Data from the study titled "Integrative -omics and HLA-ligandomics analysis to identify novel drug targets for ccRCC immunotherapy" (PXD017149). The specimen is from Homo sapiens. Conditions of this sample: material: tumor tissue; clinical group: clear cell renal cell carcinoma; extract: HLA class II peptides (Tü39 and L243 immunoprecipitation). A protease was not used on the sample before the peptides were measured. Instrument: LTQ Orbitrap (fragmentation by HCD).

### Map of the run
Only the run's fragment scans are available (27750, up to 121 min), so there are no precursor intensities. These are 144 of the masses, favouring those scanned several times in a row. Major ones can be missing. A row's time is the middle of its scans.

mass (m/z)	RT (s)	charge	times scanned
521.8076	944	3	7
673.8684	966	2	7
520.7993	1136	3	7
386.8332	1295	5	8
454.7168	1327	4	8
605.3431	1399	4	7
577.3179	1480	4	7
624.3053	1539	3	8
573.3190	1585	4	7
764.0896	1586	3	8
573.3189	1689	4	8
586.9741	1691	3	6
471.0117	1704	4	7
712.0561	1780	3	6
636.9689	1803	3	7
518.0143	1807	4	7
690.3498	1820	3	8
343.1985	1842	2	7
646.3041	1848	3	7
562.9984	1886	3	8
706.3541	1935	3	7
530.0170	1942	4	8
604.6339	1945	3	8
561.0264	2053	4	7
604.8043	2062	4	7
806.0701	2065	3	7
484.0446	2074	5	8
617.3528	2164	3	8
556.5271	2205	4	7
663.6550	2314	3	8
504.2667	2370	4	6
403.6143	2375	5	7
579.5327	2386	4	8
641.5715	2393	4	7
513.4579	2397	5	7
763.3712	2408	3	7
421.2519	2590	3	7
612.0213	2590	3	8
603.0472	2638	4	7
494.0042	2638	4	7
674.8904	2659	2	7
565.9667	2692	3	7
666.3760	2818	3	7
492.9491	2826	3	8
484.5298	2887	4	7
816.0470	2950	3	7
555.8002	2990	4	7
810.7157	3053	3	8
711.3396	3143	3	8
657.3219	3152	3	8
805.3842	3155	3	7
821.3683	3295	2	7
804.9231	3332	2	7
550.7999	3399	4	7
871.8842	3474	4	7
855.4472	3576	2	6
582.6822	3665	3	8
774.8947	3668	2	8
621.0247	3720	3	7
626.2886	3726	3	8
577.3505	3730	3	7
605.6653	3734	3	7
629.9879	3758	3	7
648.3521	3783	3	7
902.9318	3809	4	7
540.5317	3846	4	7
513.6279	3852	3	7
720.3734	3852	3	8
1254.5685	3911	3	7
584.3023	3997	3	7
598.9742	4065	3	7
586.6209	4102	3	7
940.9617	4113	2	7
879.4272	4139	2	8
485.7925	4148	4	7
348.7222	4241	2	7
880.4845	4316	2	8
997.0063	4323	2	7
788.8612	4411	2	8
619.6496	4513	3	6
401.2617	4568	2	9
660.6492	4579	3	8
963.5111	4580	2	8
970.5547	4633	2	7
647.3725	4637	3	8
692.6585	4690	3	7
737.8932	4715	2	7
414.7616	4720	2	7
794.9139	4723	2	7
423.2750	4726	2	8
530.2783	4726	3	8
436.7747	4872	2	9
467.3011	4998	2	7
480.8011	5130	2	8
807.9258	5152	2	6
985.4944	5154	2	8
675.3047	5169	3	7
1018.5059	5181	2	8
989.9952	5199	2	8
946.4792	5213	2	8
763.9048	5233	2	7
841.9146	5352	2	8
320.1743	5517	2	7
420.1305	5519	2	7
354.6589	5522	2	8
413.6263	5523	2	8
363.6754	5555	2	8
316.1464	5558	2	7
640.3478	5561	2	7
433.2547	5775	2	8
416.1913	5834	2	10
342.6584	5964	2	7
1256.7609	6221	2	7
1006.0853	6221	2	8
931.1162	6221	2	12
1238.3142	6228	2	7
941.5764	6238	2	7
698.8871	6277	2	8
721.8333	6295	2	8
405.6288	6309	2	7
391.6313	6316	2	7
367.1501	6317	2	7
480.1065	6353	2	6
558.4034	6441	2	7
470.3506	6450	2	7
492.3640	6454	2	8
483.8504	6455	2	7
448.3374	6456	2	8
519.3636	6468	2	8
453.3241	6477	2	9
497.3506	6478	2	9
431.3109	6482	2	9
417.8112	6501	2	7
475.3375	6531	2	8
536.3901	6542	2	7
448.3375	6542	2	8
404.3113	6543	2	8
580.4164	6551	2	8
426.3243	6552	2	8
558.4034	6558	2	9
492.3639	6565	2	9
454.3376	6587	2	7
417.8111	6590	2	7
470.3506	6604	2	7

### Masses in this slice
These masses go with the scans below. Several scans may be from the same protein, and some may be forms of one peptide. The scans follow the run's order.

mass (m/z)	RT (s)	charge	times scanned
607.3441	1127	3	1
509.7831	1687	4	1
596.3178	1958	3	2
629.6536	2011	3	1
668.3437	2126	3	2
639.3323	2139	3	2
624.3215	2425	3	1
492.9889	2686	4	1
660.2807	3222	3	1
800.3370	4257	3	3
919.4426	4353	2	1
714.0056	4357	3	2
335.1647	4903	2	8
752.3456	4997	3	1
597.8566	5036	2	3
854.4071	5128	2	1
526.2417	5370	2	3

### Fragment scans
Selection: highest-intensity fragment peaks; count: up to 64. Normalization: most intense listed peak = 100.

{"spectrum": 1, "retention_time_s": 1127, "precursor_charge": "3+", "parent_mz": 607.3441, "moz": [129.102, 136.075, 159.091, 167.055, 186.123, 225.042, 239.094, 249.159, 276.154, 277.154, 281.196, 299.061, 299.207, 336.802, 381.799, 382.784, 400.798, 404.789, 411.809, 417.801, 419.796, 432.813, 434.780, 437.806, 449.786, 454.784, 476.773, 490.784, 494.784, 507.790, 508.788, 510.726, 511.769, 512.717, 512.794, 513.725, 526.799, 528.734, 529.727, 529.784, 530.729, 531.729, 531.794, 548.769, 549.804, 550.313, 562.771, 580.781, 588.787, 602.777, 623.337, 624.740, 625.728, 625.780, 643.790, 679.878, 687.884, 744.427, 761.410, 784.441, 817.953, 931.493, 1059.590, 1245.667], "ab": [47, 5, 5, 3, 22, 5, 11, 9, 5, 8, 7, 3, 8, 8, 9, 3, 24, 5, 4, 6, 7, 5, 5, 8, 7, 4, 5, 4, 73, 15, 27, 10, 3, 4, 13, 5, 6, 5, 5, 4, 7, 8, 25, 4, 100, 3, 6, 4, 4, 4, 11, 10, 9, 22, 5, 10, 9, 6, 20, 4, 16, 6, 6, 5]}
Identified fragments: 276.154: y2 +KE, 931.493: y8, 1059.590: y9 +K, 1245.667: y10 +W, 623.337: y10²⁺, 679.878: y11²⁺ +I, 761.410: y12²⁺ +Y, 817.953: y13²⁺ +I, 186.123: b2 +GK, 299.207: b3 +I, 281.196: b3-H2O, 136.075: imm(Y), 159.091: imm(W)
Best hit: GKIYIWKGRKANEKE (99%)
Protein: Macrophage-capping protein (CAPG, P40121)

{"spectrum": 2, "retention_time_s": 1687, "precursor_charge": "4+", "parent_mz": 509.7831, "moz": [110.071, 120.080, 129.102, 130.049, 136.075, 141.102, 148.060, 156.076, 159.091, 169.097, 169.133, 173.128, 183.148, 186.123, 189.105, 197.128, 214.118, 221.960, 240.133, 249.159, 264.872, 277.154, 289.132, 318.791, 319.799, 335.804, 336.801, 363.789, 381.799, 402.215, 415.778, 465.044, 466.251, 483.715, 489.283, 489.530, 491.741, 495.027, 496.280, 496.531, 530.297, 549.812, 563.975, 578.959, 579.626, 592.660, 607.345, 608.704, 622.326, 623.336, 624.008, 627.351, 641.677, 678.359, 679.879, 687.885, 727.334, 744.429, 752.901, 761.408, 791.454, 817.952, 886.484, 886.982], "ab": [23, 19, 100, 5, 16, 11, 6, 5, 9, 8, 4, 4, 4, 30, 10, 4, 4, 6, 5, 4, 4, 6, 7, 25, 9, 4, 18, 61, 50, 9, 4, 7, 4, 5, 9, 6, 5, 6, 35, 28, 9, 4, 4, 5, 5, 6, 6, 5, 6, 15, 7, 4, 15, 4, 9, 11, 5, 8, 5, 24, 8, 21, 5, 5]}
Compared with scan 1, this peptide measures about 216.09 Da heavier. The peaks in common include that scan's y10²⁺, y11²⁺, y12²⁺ and y13²⁺. Moved by the same mass: that scan's b2 to 402.215 (b4 here).
Identified fragments: 148.060: y1 +E, 466.251: y8²⁺, 530.297: y9²⁺ +K, 623.336: y10²⁺ +W, 679.879: y11²⁺ +I, 761.408: y12²⁺ +Y, 817.952: y13²⁺ +I, 607.345: y15³⁺ +GK, 641.677: y16³⁺ +C, 402.215: b4, 678.359: b6 +IY, 791.454: b7 +I, 130.049: y1-H2O, 752.901: y12-NH3²⁺, 189.105: a2, 289.132: CGK internal, 136.075: imm(Y), 159.091: imm(W)
Best hit: LCGKIYIWKGRKANEKE (99%)
Protein: Macrophage-capping protein (CAPG, P40121)

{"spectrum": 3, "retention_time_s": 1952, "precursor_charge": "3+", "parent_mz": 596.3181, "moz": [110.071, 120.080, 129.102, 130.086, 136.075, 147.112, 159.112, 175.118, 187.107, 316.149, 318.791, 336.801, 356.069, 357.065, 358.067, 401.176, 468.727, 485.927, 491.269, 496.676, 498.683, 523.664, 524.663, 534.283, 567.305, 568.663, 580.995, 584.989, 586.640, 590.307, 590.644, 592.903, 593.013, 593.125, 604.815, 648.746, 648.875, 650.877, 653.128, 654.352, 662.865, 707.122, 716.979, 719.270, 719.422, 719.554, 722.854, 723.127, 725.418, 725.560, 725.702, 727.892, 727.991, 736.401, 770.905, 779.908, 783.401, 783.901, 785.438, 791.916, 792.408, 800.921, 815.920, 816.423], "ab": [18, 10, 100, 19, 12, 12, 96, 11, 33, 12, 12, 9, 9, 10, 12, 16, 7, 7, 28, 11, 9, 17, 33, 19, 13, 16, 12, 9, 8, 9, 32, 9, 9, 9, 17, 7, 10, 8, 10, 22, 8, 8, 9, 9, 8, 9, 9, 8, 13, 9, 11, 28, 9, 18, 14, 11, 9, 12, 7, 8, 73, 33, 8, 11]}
Identified fragments: 175.118: y1 +R, 662.865: y11²⁺, 736.401: y12²⁺ +F, 491.269: y12³⁺, 800.921: y13²⁺ +E, 534.283: y13³⁺, 567.305: y14³⁺ +V, 187.107: b2 +SV, 316.149: b3 +E, 604.815: y10-NH3²⁺, 654.352: y11-NH3²⁺, 727.892: y12-NH3²⁺, 791.916: y13-H2O²⁺, 792.408: y13-NH3²⁺, 159.112: a2, 590.307: precursor-H2O³⁺, 590.644: precursor-NH3³⁺, 120.080: imm(F), 136.075: imm(Y)
Best hit: SVEFVCKRGYRLSSR (90%)
Protein: Complement factor H (CFH, P08603)

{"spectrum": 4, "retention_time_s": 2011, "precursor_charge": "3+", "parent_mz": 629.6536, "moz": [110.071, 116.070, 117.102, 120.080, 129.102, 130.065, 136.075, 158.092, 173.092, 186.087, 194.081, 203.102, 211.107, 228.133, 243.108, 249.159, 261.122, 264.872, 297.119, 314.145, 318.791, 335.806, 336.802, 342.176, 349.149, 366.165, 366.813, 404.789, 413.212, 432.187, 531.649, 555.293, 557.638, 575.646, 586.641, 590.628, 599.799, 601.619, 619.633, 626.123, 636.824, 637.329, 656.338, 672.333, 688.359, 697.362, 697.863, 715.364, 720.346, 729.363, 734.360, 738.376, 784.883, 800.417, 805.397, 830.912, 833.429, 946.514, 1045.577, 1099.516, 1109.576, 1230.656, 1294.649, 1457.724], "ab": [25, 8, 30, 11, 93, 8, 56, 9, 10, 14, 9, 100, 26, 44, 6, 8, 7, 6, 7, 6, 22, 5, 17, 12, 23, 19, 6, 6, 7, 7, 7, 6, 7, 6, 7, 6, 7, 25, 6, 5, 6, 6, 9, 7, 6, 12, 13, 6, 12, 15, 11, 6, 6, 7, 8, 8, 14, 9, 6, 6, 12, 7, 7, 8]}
Identified fragments: 203.102: y2 +PS, 366.165: y3 +Y, 1099.516: y9, 599.799: y10²⁺ +V, 656.338: y11²⁺ +I, 228.133: b2 +VQ, 342.176: b3 +N, 413.212: b4 +A, 1294.649: y11-NH3, 211.107: b2-NH3, 672.333: b6-NH3, 314.145: QNA internal, 349.149: NAY internal, 136.075: imm(Y)
Best hit: VQNAYIVSRQM[+15.9949]SKYPS (99%)
Protein: Complement factor H (CFH, P08603)

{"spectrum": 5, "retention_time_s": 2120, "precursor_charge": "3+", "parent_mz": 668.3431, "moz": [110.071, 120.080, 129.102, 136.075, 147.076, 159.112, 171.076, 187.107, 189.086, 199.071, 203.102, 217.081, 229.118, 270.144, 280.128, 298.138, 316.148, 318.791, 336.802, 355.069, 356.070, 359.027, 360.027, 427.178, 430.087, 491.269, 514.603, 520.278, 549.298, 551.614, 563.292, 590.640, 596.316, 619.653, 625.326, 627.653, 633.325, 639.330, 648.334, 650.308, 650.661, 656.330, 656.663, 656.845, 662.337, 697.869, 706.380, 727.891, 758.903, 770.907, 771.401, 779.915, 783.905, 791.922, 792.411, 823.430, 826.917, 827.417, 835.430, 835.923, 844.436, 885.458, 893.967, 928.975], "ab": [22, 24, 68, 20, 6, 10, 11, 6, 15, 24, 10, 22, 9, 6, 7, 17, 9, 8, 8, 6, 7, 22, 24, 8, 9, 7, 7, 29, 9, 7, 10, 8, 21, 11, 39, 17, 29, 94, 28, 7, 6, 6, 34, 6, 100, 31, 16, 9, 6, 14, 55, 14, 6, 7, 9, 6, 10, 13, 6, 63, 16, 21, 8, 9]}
Identified fragments: 549.298: y5, 656.845: y11²⁺, 706.380: y12²⁺ +V, 779.915: y13²⁺ +F, 844.436: y14²⁺ +E, 563.292: y14³⁺, 893.967: y15²⁺ +V, 596.316: y15³⁺, 625.326: y16³⁺ +S, 217.081: b2 +ES, 316.148: b3 +V, 648.334: y11-NH3²⁺, 697.869: y12-NH3²⁺, 770.907: y13-H2O²⁺, 771.401: y13-NH3²⁺, 835.430: y14-H2O²⁺, 835.923: y14-NH3²⁺, 885.458: y15-NH3²⁺, 928.975: y16-NH3²⁺, 199.071: b2-H2O, 298.138: b3-H2O, 427.178: b4-H2O, 189.086: a2, 662.337: precursor-H2O³⁺, 159.112: SV-CO internal, 187.107: SV internal, 229.118: VE internal, 120.080: imm(F), 136.075: imm(Y)
Best hit: ESVEFVCKRGYRLSSRS (90%)
Protein: Complement factor H (CFH, P08603)

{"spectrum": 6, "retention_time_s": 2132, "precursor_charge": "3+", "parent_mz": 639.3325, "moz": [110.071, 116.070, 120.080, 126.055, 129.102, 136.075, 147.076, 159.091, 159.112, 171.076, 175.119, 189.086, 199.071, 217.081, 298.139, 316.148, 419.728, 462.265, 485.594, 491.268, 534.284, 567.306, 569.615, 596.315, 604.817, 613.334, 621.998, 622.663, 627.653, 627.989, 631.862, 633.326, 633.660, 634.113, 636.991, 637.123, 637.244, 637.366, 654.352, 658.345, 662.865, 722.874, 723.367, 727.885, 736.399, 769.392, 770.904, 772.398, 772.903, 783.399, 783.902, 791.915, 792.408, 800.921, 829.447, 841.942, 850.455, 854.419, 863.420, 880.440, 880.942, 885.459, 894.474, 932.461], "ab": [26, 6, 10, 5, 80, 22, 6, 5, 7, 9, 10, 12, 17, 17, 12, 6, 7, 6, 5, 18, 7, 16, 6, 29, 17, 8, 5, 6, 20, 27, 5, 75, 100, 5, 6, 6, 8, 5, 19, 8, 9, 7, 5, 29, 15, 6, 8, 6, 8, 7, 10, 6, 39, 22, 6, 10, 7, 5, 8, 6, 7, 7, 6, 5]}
Against scan 5, the neutral mass is about 87.03 Da lighter. The peaks in common include scan 5's b2 and b3. Moved by the same mass, divided by the ion's charge: scan 5's y5 to 462.265 (y4 here), y11²⁺ to 613.334 (y10²⁺ here), y12²⁺ to 662.865 (y11²⁺ here), y13²⁺ to 736.399 (y12²⁺ here), y14²⁺ to 800.921 (y13²⁺ here).
Identified fragments: 175.119: y1 +R, 462.265: y4 +LSS, 419.728: y7²⁺ +GYR, 613.334: y10²⁺ +CKR, 662.865: y11²⁺ +V, 736.399: y12²⁺ +F, 800.921: y13²⁺ +E, 534.284: y13³⁺, 850.455: y14²⁺ +V, 567.306: y14³⁺, 596.315: y15³⁺ +S, 217.081: b2 +ES, 316.148: b3 +V, 604.817: y10-NH3²⁺, 654.352: y11-NH3²⁺, 727.885: y12-NH3²⁺, 791.915: y13-H2O²⁺, 792.408: y13-NH3²⁺, 841.942: y14-NH3²⁺, 885.459: y15-NH3²⁺, 199.071: b2-H2O, 298.139: b3-H2O, 189.086: a2, 633.326: precursor-H2O³⁺, 633.660: precursor-NH3³⁺, 120.080: imm(F), 136.075: imm(Y)
Best hit: ESVEFVCKRGYRLSSR (99%)
Protein: Complement factor H (CFH, P08603)

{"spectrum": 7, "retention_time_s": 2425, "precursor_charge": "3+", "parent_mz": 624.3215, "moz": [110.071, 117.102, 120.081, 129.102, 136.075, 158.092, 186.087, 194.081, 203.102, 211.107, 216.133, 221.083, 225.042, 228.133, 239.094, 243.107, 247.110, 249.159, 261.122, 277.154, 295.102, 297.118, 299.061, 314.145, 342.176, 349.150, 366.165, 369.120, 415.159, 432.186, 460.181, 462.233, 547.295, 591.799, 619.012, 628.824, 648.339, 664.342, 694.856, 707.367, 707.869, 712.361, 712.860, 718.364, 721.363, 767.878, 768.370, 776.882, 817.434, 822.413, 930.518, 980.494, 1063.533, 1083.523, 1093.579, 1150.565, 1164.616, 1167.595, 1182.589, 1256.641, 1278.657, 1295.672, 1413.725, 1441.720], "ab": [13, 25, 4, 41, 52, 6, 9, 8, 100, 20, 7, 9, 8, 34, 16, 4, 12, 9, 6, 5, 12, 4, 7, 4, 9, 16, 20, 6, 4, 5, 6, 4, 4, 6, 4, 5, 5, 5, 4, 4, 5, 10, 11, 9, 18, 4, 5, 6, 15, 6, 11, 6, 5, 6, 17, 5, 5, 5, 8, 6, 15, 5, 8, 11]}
Relative to scan 4, the neutral mass is about 16.00 Da lighter. The peaks in common include that scan's b2, b3, y2 and y3. Moved by the same mass, divided by the ion's charge: scan 4's y9 to 1083.523, y10²⁺ to 591.799, y11²⁺ to 648.339.
Identified fragments: 203.102: y2 +PS, 366.165: y3 +Y, 1083.523: y9, 1182.589: y10 +V, 591.799: y10²⁺, 1295.672: y11 +I, 648.339: y11²⁺, 822.413: y14²⁺ +NAY, 228.133: b2 +VQ, 342.176: b3 +N, 1278.657: y11-NH3, 1441.720: y12-NH3, 721.363: y12-NH3²⁺, 211.107: b2-NH3, 158.092: NA-CO internal, 186.087: NA internal, 216.133: SK internal, 243.107: QN internal, 249.159: YI-CO internal, 261.122: YP internal, 277.154: YI internal, 314.145: QNA internal, 349.150: NAY internal, 462.233: NAYI internal, 136.075: imm(Y)
Best hit: VQNAYIVSRQMSKYPS (90%)
Protein: Complement factor H (CFH, P08603)

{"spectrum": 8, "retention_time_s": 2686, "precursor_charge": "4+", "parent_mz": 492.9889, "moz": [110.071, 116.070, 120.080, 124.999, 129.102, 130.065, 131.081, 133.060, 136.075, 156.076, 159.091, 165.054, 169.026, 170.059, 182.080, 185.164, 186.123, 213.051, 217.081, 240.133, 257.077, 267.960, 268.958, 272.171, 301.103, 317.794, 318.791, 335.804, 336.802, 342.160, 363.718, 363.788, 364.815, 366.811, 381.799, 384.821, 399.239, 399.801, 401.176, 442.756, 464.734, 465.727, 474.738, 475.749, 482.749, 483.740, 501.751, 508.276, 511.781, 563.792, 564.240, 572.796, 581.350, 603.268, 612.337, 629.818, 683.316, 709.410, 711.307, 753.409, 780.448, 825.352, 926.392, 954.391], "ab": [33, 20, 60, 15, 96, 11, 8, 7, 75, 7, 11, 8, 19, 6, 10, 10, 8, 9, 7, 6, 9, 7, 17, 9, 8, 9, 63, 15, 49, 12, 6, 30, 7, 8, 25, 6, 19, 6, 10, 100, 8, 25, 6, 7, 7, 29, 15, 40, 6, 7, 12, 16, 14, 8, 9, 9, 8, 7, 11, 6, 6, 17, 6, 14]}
Identified fragments: 272.171: y2 +PR, 363.718: y6²⁺, 399.239: y7²⁺ +A, 442.756: y8²⁺ +S, 508.276: y9²⁺ +M, 572.796: y10²⁺ +E, 629.818: y11²⁺ +N, 401.176: b3 +DER, 564.240: b4 +Y, 711.307: b5 +F, 825.352: b6 +N, 954.391: b7 +E, 581.350: y5-NH3, 709.410: y6-NH3, 780.448: y7-NH3, 563.792: y10-H2O²⁺, 217.081: a2, 683.316: a5, 926.392: a7, 120.080: imm(F), 136.075: imm(Y)
Best hit: DERYFNEMSAQGLRPR (99%)
Protein: Coiled-coil domain-containing protein 6 (CCDC6, Q16204)

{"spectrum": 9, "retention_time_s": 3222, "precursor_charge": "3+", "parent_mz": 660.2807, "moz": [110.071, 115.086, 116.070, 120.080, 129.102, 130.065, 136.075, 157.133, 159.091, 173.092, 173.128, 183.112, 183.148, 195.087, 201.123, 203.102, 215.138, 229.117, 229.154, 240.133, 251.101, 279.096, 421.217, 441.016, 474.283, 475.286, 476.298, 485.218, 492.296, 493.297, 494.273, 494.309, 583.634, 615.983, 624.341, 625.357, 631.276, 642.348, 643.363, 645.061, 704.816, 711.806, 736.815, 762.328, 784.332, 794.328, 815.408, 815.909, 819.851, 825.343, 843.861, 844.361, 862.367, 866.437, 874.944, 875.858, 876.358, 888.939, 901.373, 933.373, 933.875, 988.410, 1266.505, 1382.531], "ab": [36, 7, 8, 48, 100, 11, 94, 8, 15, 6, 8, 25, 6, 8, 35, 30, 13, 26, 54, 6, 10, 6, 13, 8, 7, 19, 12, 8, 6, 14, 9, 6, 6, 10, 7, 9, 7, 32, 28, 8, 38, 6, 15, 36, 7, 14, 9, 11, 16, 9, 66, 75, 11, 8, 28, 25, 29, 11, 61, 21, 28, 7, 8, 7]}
Identified fragments: 485.218: y3 +RM[+15.9949]Y, 736.815: y10²⁺, 794.328: y11²⁺ +D, 875.858: y12²⁺ +Y, 933.373: y13²⁺ +D, 229.117: b2 +LD, 421.217: y3-CH4SO, 862.367: y6-CH4SO, 704.816: y10-CH4SO²⁺, 762.328: y11-CH4SO²⁺, 843.861: y12-CH4SO²⁺, 901.373: y13-CH4SO²⁺, 201.123: a2, 120.080: imm(F), 136.075: imm(Y), 844.361: y12-CH4SO²⁺ isotope, 876.358: y12²⁺ isotope, 933.875: y13²⁺ isotope
Best hit: LDYDFQRDYYDRM[+15.9949]Y (90%)
Protein: Heterogeneous nuclear ribonucleoproteins C1/C2 (HNRNPC, P07910)

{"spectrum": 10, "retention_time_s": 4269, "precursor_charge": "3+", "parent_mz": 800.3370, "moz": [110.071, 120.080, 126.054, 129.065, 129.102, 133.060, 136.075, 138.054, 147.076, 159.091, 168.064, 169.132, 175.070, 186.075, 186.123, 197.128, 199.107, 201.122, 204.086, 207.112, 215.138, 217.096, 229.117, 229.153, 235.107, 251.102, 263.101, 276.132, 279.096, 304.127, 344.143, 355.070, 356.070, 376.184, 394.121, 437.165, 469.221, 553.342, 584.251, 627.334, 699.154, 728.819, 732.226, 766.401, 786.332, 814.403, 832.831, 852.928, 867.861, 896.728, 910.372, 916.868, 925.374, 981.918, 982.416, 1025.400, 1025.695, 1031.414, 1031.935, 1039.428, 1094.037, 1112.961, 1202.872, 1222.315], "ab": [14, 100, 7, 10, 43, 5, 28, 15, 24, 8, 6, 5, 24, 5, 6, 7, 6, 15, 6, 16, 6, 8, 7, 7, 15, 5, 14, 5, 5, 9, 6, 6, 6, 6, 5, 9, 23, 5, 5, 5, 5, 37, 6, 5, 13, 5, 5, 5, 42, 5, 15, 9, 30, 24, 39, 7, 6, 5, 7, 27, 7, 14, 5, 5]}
Identified fragments: 469.221: y3 +RMY, 584.251: y4 +D, 910.372: y6 +YY, 1025.400: y7 +D, 728.819: y10²⁺ +FQR, 786.332: y11²⁺ +D, 867.861: y12²⁺ +Y, 925.374: y13²⁺ +D, 981.918: y14²⁺ +L, 1039.428: y15²⁺ +D, 1112.961: y16²⁺ +F, 175.070: b2 +SS, 437.165: b4 +FD, 916.868: y13-NH3²⁺, 304.127: b3-H2O, 147.076: a2, 201.122: DL-CO internal, 207.112: SF-CO internal, 217.096: SF-H2O internal, 229.117: DL internal, 235.107: SF internal, 251.102: DY-CO internal, 263.101: FD internal, 276.132: FQ internal, 279.096: DY internal, 344.143: DLD internal, 376.184: FDL internal, 394.121: DYD internal, 120.080: imm(F), 136.075: imm(Y), 982.416: y14²⁺ isotope
Best hit: SSFDLDYDFQRDYYDRMY (99%)
Protein: Heterogeneous nuclear ribonucleoproteins C1/C2 (HNRNPC, P07910)

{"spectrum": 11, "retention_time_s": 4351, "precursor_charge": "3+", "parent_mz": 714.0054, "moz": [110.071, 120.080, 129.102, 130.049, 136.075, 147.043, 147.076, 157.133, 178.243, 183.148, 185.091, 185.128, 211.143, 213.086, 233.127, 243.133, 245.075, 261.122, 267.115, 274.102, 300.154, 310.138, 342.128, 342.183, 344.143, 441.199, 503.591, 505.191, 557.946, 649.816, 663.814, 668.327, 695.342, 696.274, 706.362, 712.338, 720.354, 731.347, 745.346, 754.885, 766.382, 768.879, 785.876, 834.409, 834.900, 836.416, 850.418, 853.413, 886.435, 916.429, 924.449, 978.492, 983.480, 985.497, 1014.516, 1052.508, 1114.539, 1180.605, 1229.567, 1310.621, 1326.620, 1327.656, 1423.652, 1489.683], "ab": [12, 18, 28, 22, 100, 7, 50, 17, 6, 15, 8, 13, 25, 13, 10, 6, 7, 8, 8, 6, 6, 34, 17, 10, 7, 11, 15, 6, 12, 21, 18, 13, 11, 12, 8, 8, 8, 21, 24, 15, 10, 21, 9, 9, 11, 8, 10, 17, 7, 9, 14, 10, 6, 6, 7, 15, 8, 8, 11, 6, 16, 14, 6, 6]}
Identified fragments: 147.076: y1 +Q, 310.138: y2 +Y, 1423.652: y11, 712.338: y11²⁺, 768.879: y12²⁺ +I, 261.122: b2 +YP, 505.191: b4 +DE, 1489.683: b12, 745.346: b12²⁺, 850.418: b14²⁺ +PL, 130.049: y1-NH3, 233.127: a2, 342.128: PDE internal, 342.183: PLM internal, 344.143: DEV internal, 441.199: PDEV internal, 668.327: PDEVIN internal, 110.071: imm(H), 120.080: imm(F), 136.075: imm(Y)
Best hit: YPDEVINFMRSHPLMYQ (99%)
Protein: Semaphorin-3F (SEMA3F, Q13275)

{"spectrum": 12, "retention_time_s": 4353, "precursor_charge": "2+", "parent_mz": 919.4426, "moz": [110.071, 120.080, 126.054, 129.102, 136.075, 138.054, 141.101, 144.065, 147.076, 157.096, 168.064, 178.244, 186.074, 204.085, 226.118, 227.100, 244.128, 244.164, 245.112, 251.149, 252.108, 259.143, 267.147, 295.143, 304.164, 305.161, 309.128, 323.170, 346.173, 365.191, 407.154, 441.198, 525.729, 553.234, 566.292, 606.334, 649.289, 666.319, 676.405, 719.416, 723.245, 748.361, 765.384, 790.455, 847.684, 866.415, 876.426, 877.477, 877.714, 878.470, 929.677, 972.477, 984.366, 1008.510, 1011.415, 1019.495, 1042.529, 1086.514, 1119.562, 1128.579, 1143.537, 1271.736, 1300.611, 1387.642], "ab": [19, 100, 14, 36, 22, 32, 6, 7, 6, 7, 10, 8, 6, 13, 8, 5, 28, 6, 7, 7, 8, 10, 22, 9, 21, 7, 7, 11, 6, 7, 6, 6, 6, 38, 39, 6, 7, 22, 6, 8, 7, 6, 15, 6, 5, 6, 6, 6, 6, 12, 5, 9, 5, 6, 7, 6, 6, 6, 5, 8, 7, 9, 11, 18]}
Identified fragments: 245.112: y2 +PE, 553.234: y5 +HNG, 666.319: y6 +L, 765.384: y7 +V, 878.470: y8 +L, 1300.611: y12, 1387.642: y13 +S, 157.096: b2 +GV, 304.164: b3 +F, 227.100: y2-H2O, 649.289: y6-NH3, 748.361: y7-NH3, 129.102: a2, 251.149: LH internal, 252.108: HN internal, 267.147: FF-CO internal, 295.143: FF internal, 309.128: HNG internal, 365.191: LHN internal, 407.154: FSGD internal, 110.071: imm(H), 120.080: imm(F), 136.075: imm(Y)
Best hit: GVFFSGDSYLVLHNGPE (99%)
Protein: Macrophage-capping protein (CAPG, P40121)
Probable second peptide in the scan: NGIIHALASPLLAPPQPQ (2+, m/z 919.02): 147.076: y1, 244.128: y2, 566.292: y5, 606.334: b6, 719.416: b7, 790.455: b8, 1271.736: b13

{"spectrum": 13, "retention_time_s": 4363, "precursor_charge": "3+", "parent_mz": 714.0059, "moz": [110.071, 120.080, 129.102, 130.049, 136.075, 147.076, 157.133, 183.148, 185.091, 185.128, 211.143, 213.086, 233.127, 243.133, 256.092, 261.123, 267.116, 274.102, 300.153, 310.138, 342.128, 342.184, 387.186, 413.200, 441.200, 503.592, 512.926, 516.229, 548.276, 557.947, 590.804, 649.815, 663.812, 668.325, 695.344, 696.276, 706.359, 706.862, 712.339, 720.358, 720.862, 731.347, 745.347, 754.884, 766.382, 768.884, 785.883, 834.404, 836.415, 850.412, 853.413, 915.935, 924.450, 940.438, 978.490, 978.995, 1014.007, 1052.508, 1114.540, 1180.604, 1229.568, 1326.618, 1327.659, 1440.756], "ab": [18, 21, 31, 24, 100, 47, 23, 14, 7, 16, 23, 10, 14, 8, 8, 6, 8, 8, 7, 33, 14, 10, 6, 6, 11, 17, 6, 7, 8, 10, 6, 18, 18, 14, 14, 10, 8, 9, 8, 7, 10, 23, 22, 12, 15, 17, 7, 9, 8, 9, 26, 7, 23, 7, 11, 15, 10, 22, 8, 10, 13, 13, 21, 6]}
Same precursor as scan 11 and at about the same time. Shared peaks include scan 11's b2, b12²⁺, b14²⁺, y1, y2 and y11²⁺.
Identified fragments: 147.076: y1 +Q, 310.138: y2 +Y, 712.339: y11²⁺, 940.438: y15²⁺, 261.123: b2 +YP, 745.347: b12²⁺, 850.412: b14²⁺ +PL, 915.935: b15²⁺ +M, 130.049: y1-NH3, 233.127: a2, 342.128: PDE internal, 342.184: PLM internal, 441.200: PDEV internal, 668.325: PDEVIN internal, 110.071: imm(H), 120.080: imm(F), 136.075: imm(Y)
Best hit: YPDEVINFMRSHPLMYQ (90%)
Protein: Semaphorin-3F (SEMA3F, Q13275)

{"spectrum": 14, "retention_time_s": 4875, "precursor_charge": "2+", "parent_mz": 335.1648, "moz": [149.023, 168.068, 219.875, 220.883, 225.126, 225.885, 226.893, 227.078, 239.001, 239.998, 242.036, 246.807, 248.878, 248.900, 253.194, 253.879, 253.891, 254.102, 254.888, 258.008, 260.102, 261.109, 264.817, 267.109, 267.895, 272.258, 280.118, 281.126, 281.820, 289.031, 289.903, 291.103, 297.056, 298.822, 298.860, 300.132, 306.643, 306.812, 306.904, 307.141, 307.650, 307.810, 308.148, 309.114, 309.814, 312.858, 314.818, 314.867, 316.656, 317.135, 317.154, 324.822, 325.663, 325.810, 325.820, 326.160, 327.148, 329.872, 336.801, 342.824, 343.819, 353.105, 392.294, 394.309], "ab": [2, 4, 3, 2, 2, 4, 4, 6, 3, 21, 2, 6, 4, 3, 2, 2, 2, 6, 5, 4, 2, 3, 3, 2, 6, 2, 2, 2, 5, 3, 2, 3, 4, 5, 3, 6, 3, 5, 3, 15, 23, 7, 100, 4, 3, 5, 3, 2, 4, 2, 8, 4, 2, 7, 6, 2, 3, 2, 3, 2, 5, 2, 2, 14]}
Identified fragments: no assignments
Best hit: no reliable match

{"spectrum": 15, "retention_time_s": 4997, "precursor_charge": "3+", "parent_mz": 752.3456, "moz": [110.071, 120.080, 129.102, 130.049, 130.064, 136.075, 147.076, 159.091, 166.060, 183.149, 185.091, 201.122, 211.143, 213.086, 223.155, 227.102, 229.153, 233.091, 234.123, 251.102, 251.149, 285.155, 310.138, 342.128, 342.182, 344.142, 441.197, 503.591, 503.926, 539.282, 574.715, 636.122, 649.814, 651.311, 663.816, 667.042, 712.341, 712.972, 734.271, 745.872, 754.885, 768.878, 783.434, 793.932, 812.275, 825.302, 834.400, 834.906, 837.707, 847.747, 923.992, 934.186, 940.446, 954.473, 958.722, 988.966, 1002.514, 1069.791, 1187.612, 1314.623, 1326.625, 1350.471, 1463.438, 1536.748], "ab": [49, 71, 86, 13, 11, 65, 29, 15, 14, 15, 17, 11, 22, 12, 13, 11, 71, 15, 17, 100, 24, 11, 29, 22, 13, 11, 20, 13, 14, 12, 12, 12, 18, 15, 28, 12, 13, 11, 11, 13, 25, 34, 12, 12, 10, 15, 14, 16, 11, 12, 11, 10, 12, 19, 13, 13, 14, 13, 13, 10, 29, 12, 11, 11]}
Relative to scan 13, the neutral mass is about 115.02 Da heavier. The peaks in common include that scan's y1, y2, y11²⁺ and y15²⁺.
Identified fragments: 147.076: y1 +Q, 310.138: y2 +Y, 651.311: y5 +PLM, 712.341: y11²⁺, 1536.748: y12 +I, 768.878: y12²⁺, 940.446: y15²⁺ +DEV, 988.966: y16²⁺ +P, 130.049: y1-NH3, 251.102: a2, 342.128: PDE internal, 342.182: PLM internal, 344.142: DEV internal, 441.197: PDEV internal, 110.071: imm(H), 120.080: imm(F), 136.075: imm(Y)
Best hit: DYPDEVINFMRSHPLMYQ (90%)
Protein: Semaphorin-3F (SEMA3F, Q13275)

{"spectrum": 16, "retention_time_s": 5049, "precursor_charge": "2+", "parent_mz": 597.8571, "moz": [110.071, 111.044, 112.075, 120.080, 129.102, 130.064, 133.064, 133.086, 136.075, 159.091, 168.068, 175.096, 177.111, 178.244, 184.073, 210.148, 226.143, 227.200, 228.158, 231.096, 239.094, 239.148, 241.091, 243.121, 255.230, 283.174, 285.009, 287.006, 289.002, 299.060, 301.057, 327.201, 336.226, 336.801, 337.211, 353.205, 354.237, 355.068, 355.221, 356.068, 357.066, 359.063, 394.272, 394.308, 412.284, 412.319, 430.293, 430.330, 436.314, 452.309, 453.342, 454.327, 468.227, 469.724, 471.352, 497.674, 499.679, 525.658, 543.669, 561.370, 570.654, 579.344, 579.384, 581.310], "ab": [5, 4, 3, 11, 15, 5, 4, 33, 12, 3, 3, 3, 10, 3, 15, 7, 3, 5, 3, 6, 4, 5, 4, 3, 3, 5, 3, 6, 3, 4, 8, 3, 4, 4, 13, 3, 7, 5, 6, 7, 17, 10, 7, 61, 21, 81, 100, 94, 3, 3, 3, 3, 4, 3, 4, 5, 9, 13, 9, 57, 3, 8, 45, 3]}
Identified fragments: no assignments
Best hit: unidentified

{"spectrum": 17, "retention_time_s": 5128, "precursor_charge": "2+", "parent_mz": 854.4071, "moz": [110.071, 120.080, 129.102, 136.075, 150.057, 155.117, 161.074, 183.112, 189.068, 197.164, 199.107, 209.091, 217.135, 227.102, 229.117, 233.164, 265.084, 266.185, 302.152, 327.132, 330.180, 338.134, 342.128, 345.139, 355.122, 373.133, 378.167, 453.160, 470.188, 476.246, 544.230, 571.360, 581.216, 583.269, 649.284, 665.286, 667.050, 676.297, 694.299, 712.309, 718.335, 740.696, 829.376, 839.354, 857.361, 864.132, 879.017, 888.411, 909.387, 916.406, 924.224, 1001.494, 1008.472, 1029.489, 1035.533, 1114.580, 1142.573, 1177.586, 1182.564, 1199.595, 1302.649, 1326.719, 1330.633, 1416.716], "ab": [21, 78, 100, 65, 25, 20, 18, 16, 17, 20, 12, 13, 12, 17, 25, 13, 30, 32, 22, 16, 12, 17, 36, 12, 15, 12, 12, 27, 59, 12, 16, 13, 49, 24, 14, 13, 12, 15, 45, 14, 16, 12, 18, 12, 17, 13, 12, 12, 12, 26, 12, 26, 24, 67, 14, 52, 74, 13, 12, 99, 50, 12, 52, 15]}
Identified fragments: 150.057: y1 +M, 265.084: y2 +D, 378.167: y3 +I, 1035.533: y9, 345.139: b3 +[+42.0106]-SNT, 544.230: b5 +QA, 829.376: b7 +ER, 916.406: b8 +S, 1029.489: b9 +I, 1142.573: b10 +I, 1199.595: b11 +G, 1330.633: b12 +M, 327.132: b3-H2O, 1182.564: b11-NH3, 888.411: a8, 1001.494: a9, 1114.580: a10, 1302.649: a12, 302.152: IGM internal
Best hit: [+42.0106]-SNTQAERSIIGMIDM (99%)
Protein: Protein S100-A7A (S100A7A, Q86SG5) (or a close relative)

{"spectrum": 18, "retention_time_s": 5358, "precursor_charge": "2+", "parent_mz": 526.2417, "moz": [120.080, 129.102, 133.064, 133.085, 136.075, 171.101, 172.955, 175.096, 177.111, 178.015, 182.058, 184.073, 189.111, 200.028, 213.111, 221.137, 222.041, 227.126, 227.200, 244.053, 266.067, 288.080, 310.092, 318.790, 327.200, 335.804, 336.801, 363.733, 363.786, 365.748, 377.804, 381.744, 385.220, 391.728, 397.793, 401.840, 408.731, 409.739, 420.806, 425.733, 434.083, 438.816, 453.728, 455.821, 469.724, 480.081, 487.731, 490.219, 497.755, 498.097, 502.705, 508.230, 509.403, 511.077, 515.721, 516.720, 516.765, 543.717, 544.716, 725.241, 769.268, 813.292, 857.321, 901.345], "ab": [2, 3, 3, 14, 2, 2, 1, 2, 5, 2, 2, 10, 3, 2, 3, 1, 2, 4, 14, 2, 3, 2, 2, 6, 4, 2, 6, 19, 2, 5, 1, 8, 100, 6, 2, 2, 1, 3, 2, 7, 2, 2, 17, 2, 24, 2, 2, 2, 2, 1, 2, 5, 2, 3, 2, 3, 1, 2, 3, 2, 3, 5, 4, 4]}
Identified fragments: no assignments
Best hit: no confident match

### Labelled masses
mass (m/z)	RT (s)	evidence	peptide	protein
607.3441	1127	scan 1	GKIYIWKGRKANEKE	CAPG
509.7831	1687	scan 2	LCGKIYIWKGRKANEKE	CAPG
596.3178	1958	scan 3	SVEFVCKRGYRLSSR	CFH
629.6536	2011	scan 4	VQNAYIVSRQM[+15.9949]SKYPS	CFH
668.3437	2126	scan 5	ESVEFVCKRGYRLSSRS	CFH
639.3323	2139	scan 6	ESVEFVCKRGYRLSSR	CFH
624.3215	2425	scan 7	VQNAYIVSRQMSKYPS	CFH
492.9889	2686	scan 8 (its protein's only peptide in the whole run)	DERYFNEMSAQGLRPR	CCDC6 (rests on one peptide)
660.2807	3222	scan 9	LDYDFQRDYYDRM[+15.9949]Y	HNRNPC
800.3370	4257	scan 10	SSFDLDYDFQRDYYDRMY	HNRNPC
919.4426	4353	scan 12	GVFFSGDSYLVLHNGPE	CAPG
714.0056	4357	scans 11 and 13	YPDEVINFMRSHPLMYQ	SEMA3F
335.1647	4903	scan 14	unknown	-
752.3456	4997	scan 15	DYPDEVINFMRSHPLMYQ	SEMA3F
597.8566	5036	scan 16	unknown	-
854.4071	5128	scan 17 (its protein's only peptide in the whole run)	[+42.0106]-SNTQAERSIIGMIDM	S100A7A (or a close relative) (rests on one peptide)
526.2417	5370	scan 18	unknown	-

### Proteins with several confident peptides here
- Scans 1, 2 and 12: 3 peptides of Macrophage-capping protein (CAPG, P40121). These scans cover residues 40-56 and 289-305 of its 348 residues.
- Scans 3, 4, 5, 6 and 7: 4 peptides of Complement factor H (CFH, P08603). These scans cover residues 1054-1069 and 1195-1211 of its 1231 residues.
- Scans 9 and 10: 2 peptides of Heterogeneous nuclear ribonucleoproteins C1/C2 (HNRNPC, P07910). These scans cover residues 120-137 of its 306 residues.
- Scans 11, 13 and 15: 2 peptides of Semaphorin-3F (SEMA3F, Q13275). These scans cover residues 426-443 of its 785 residues.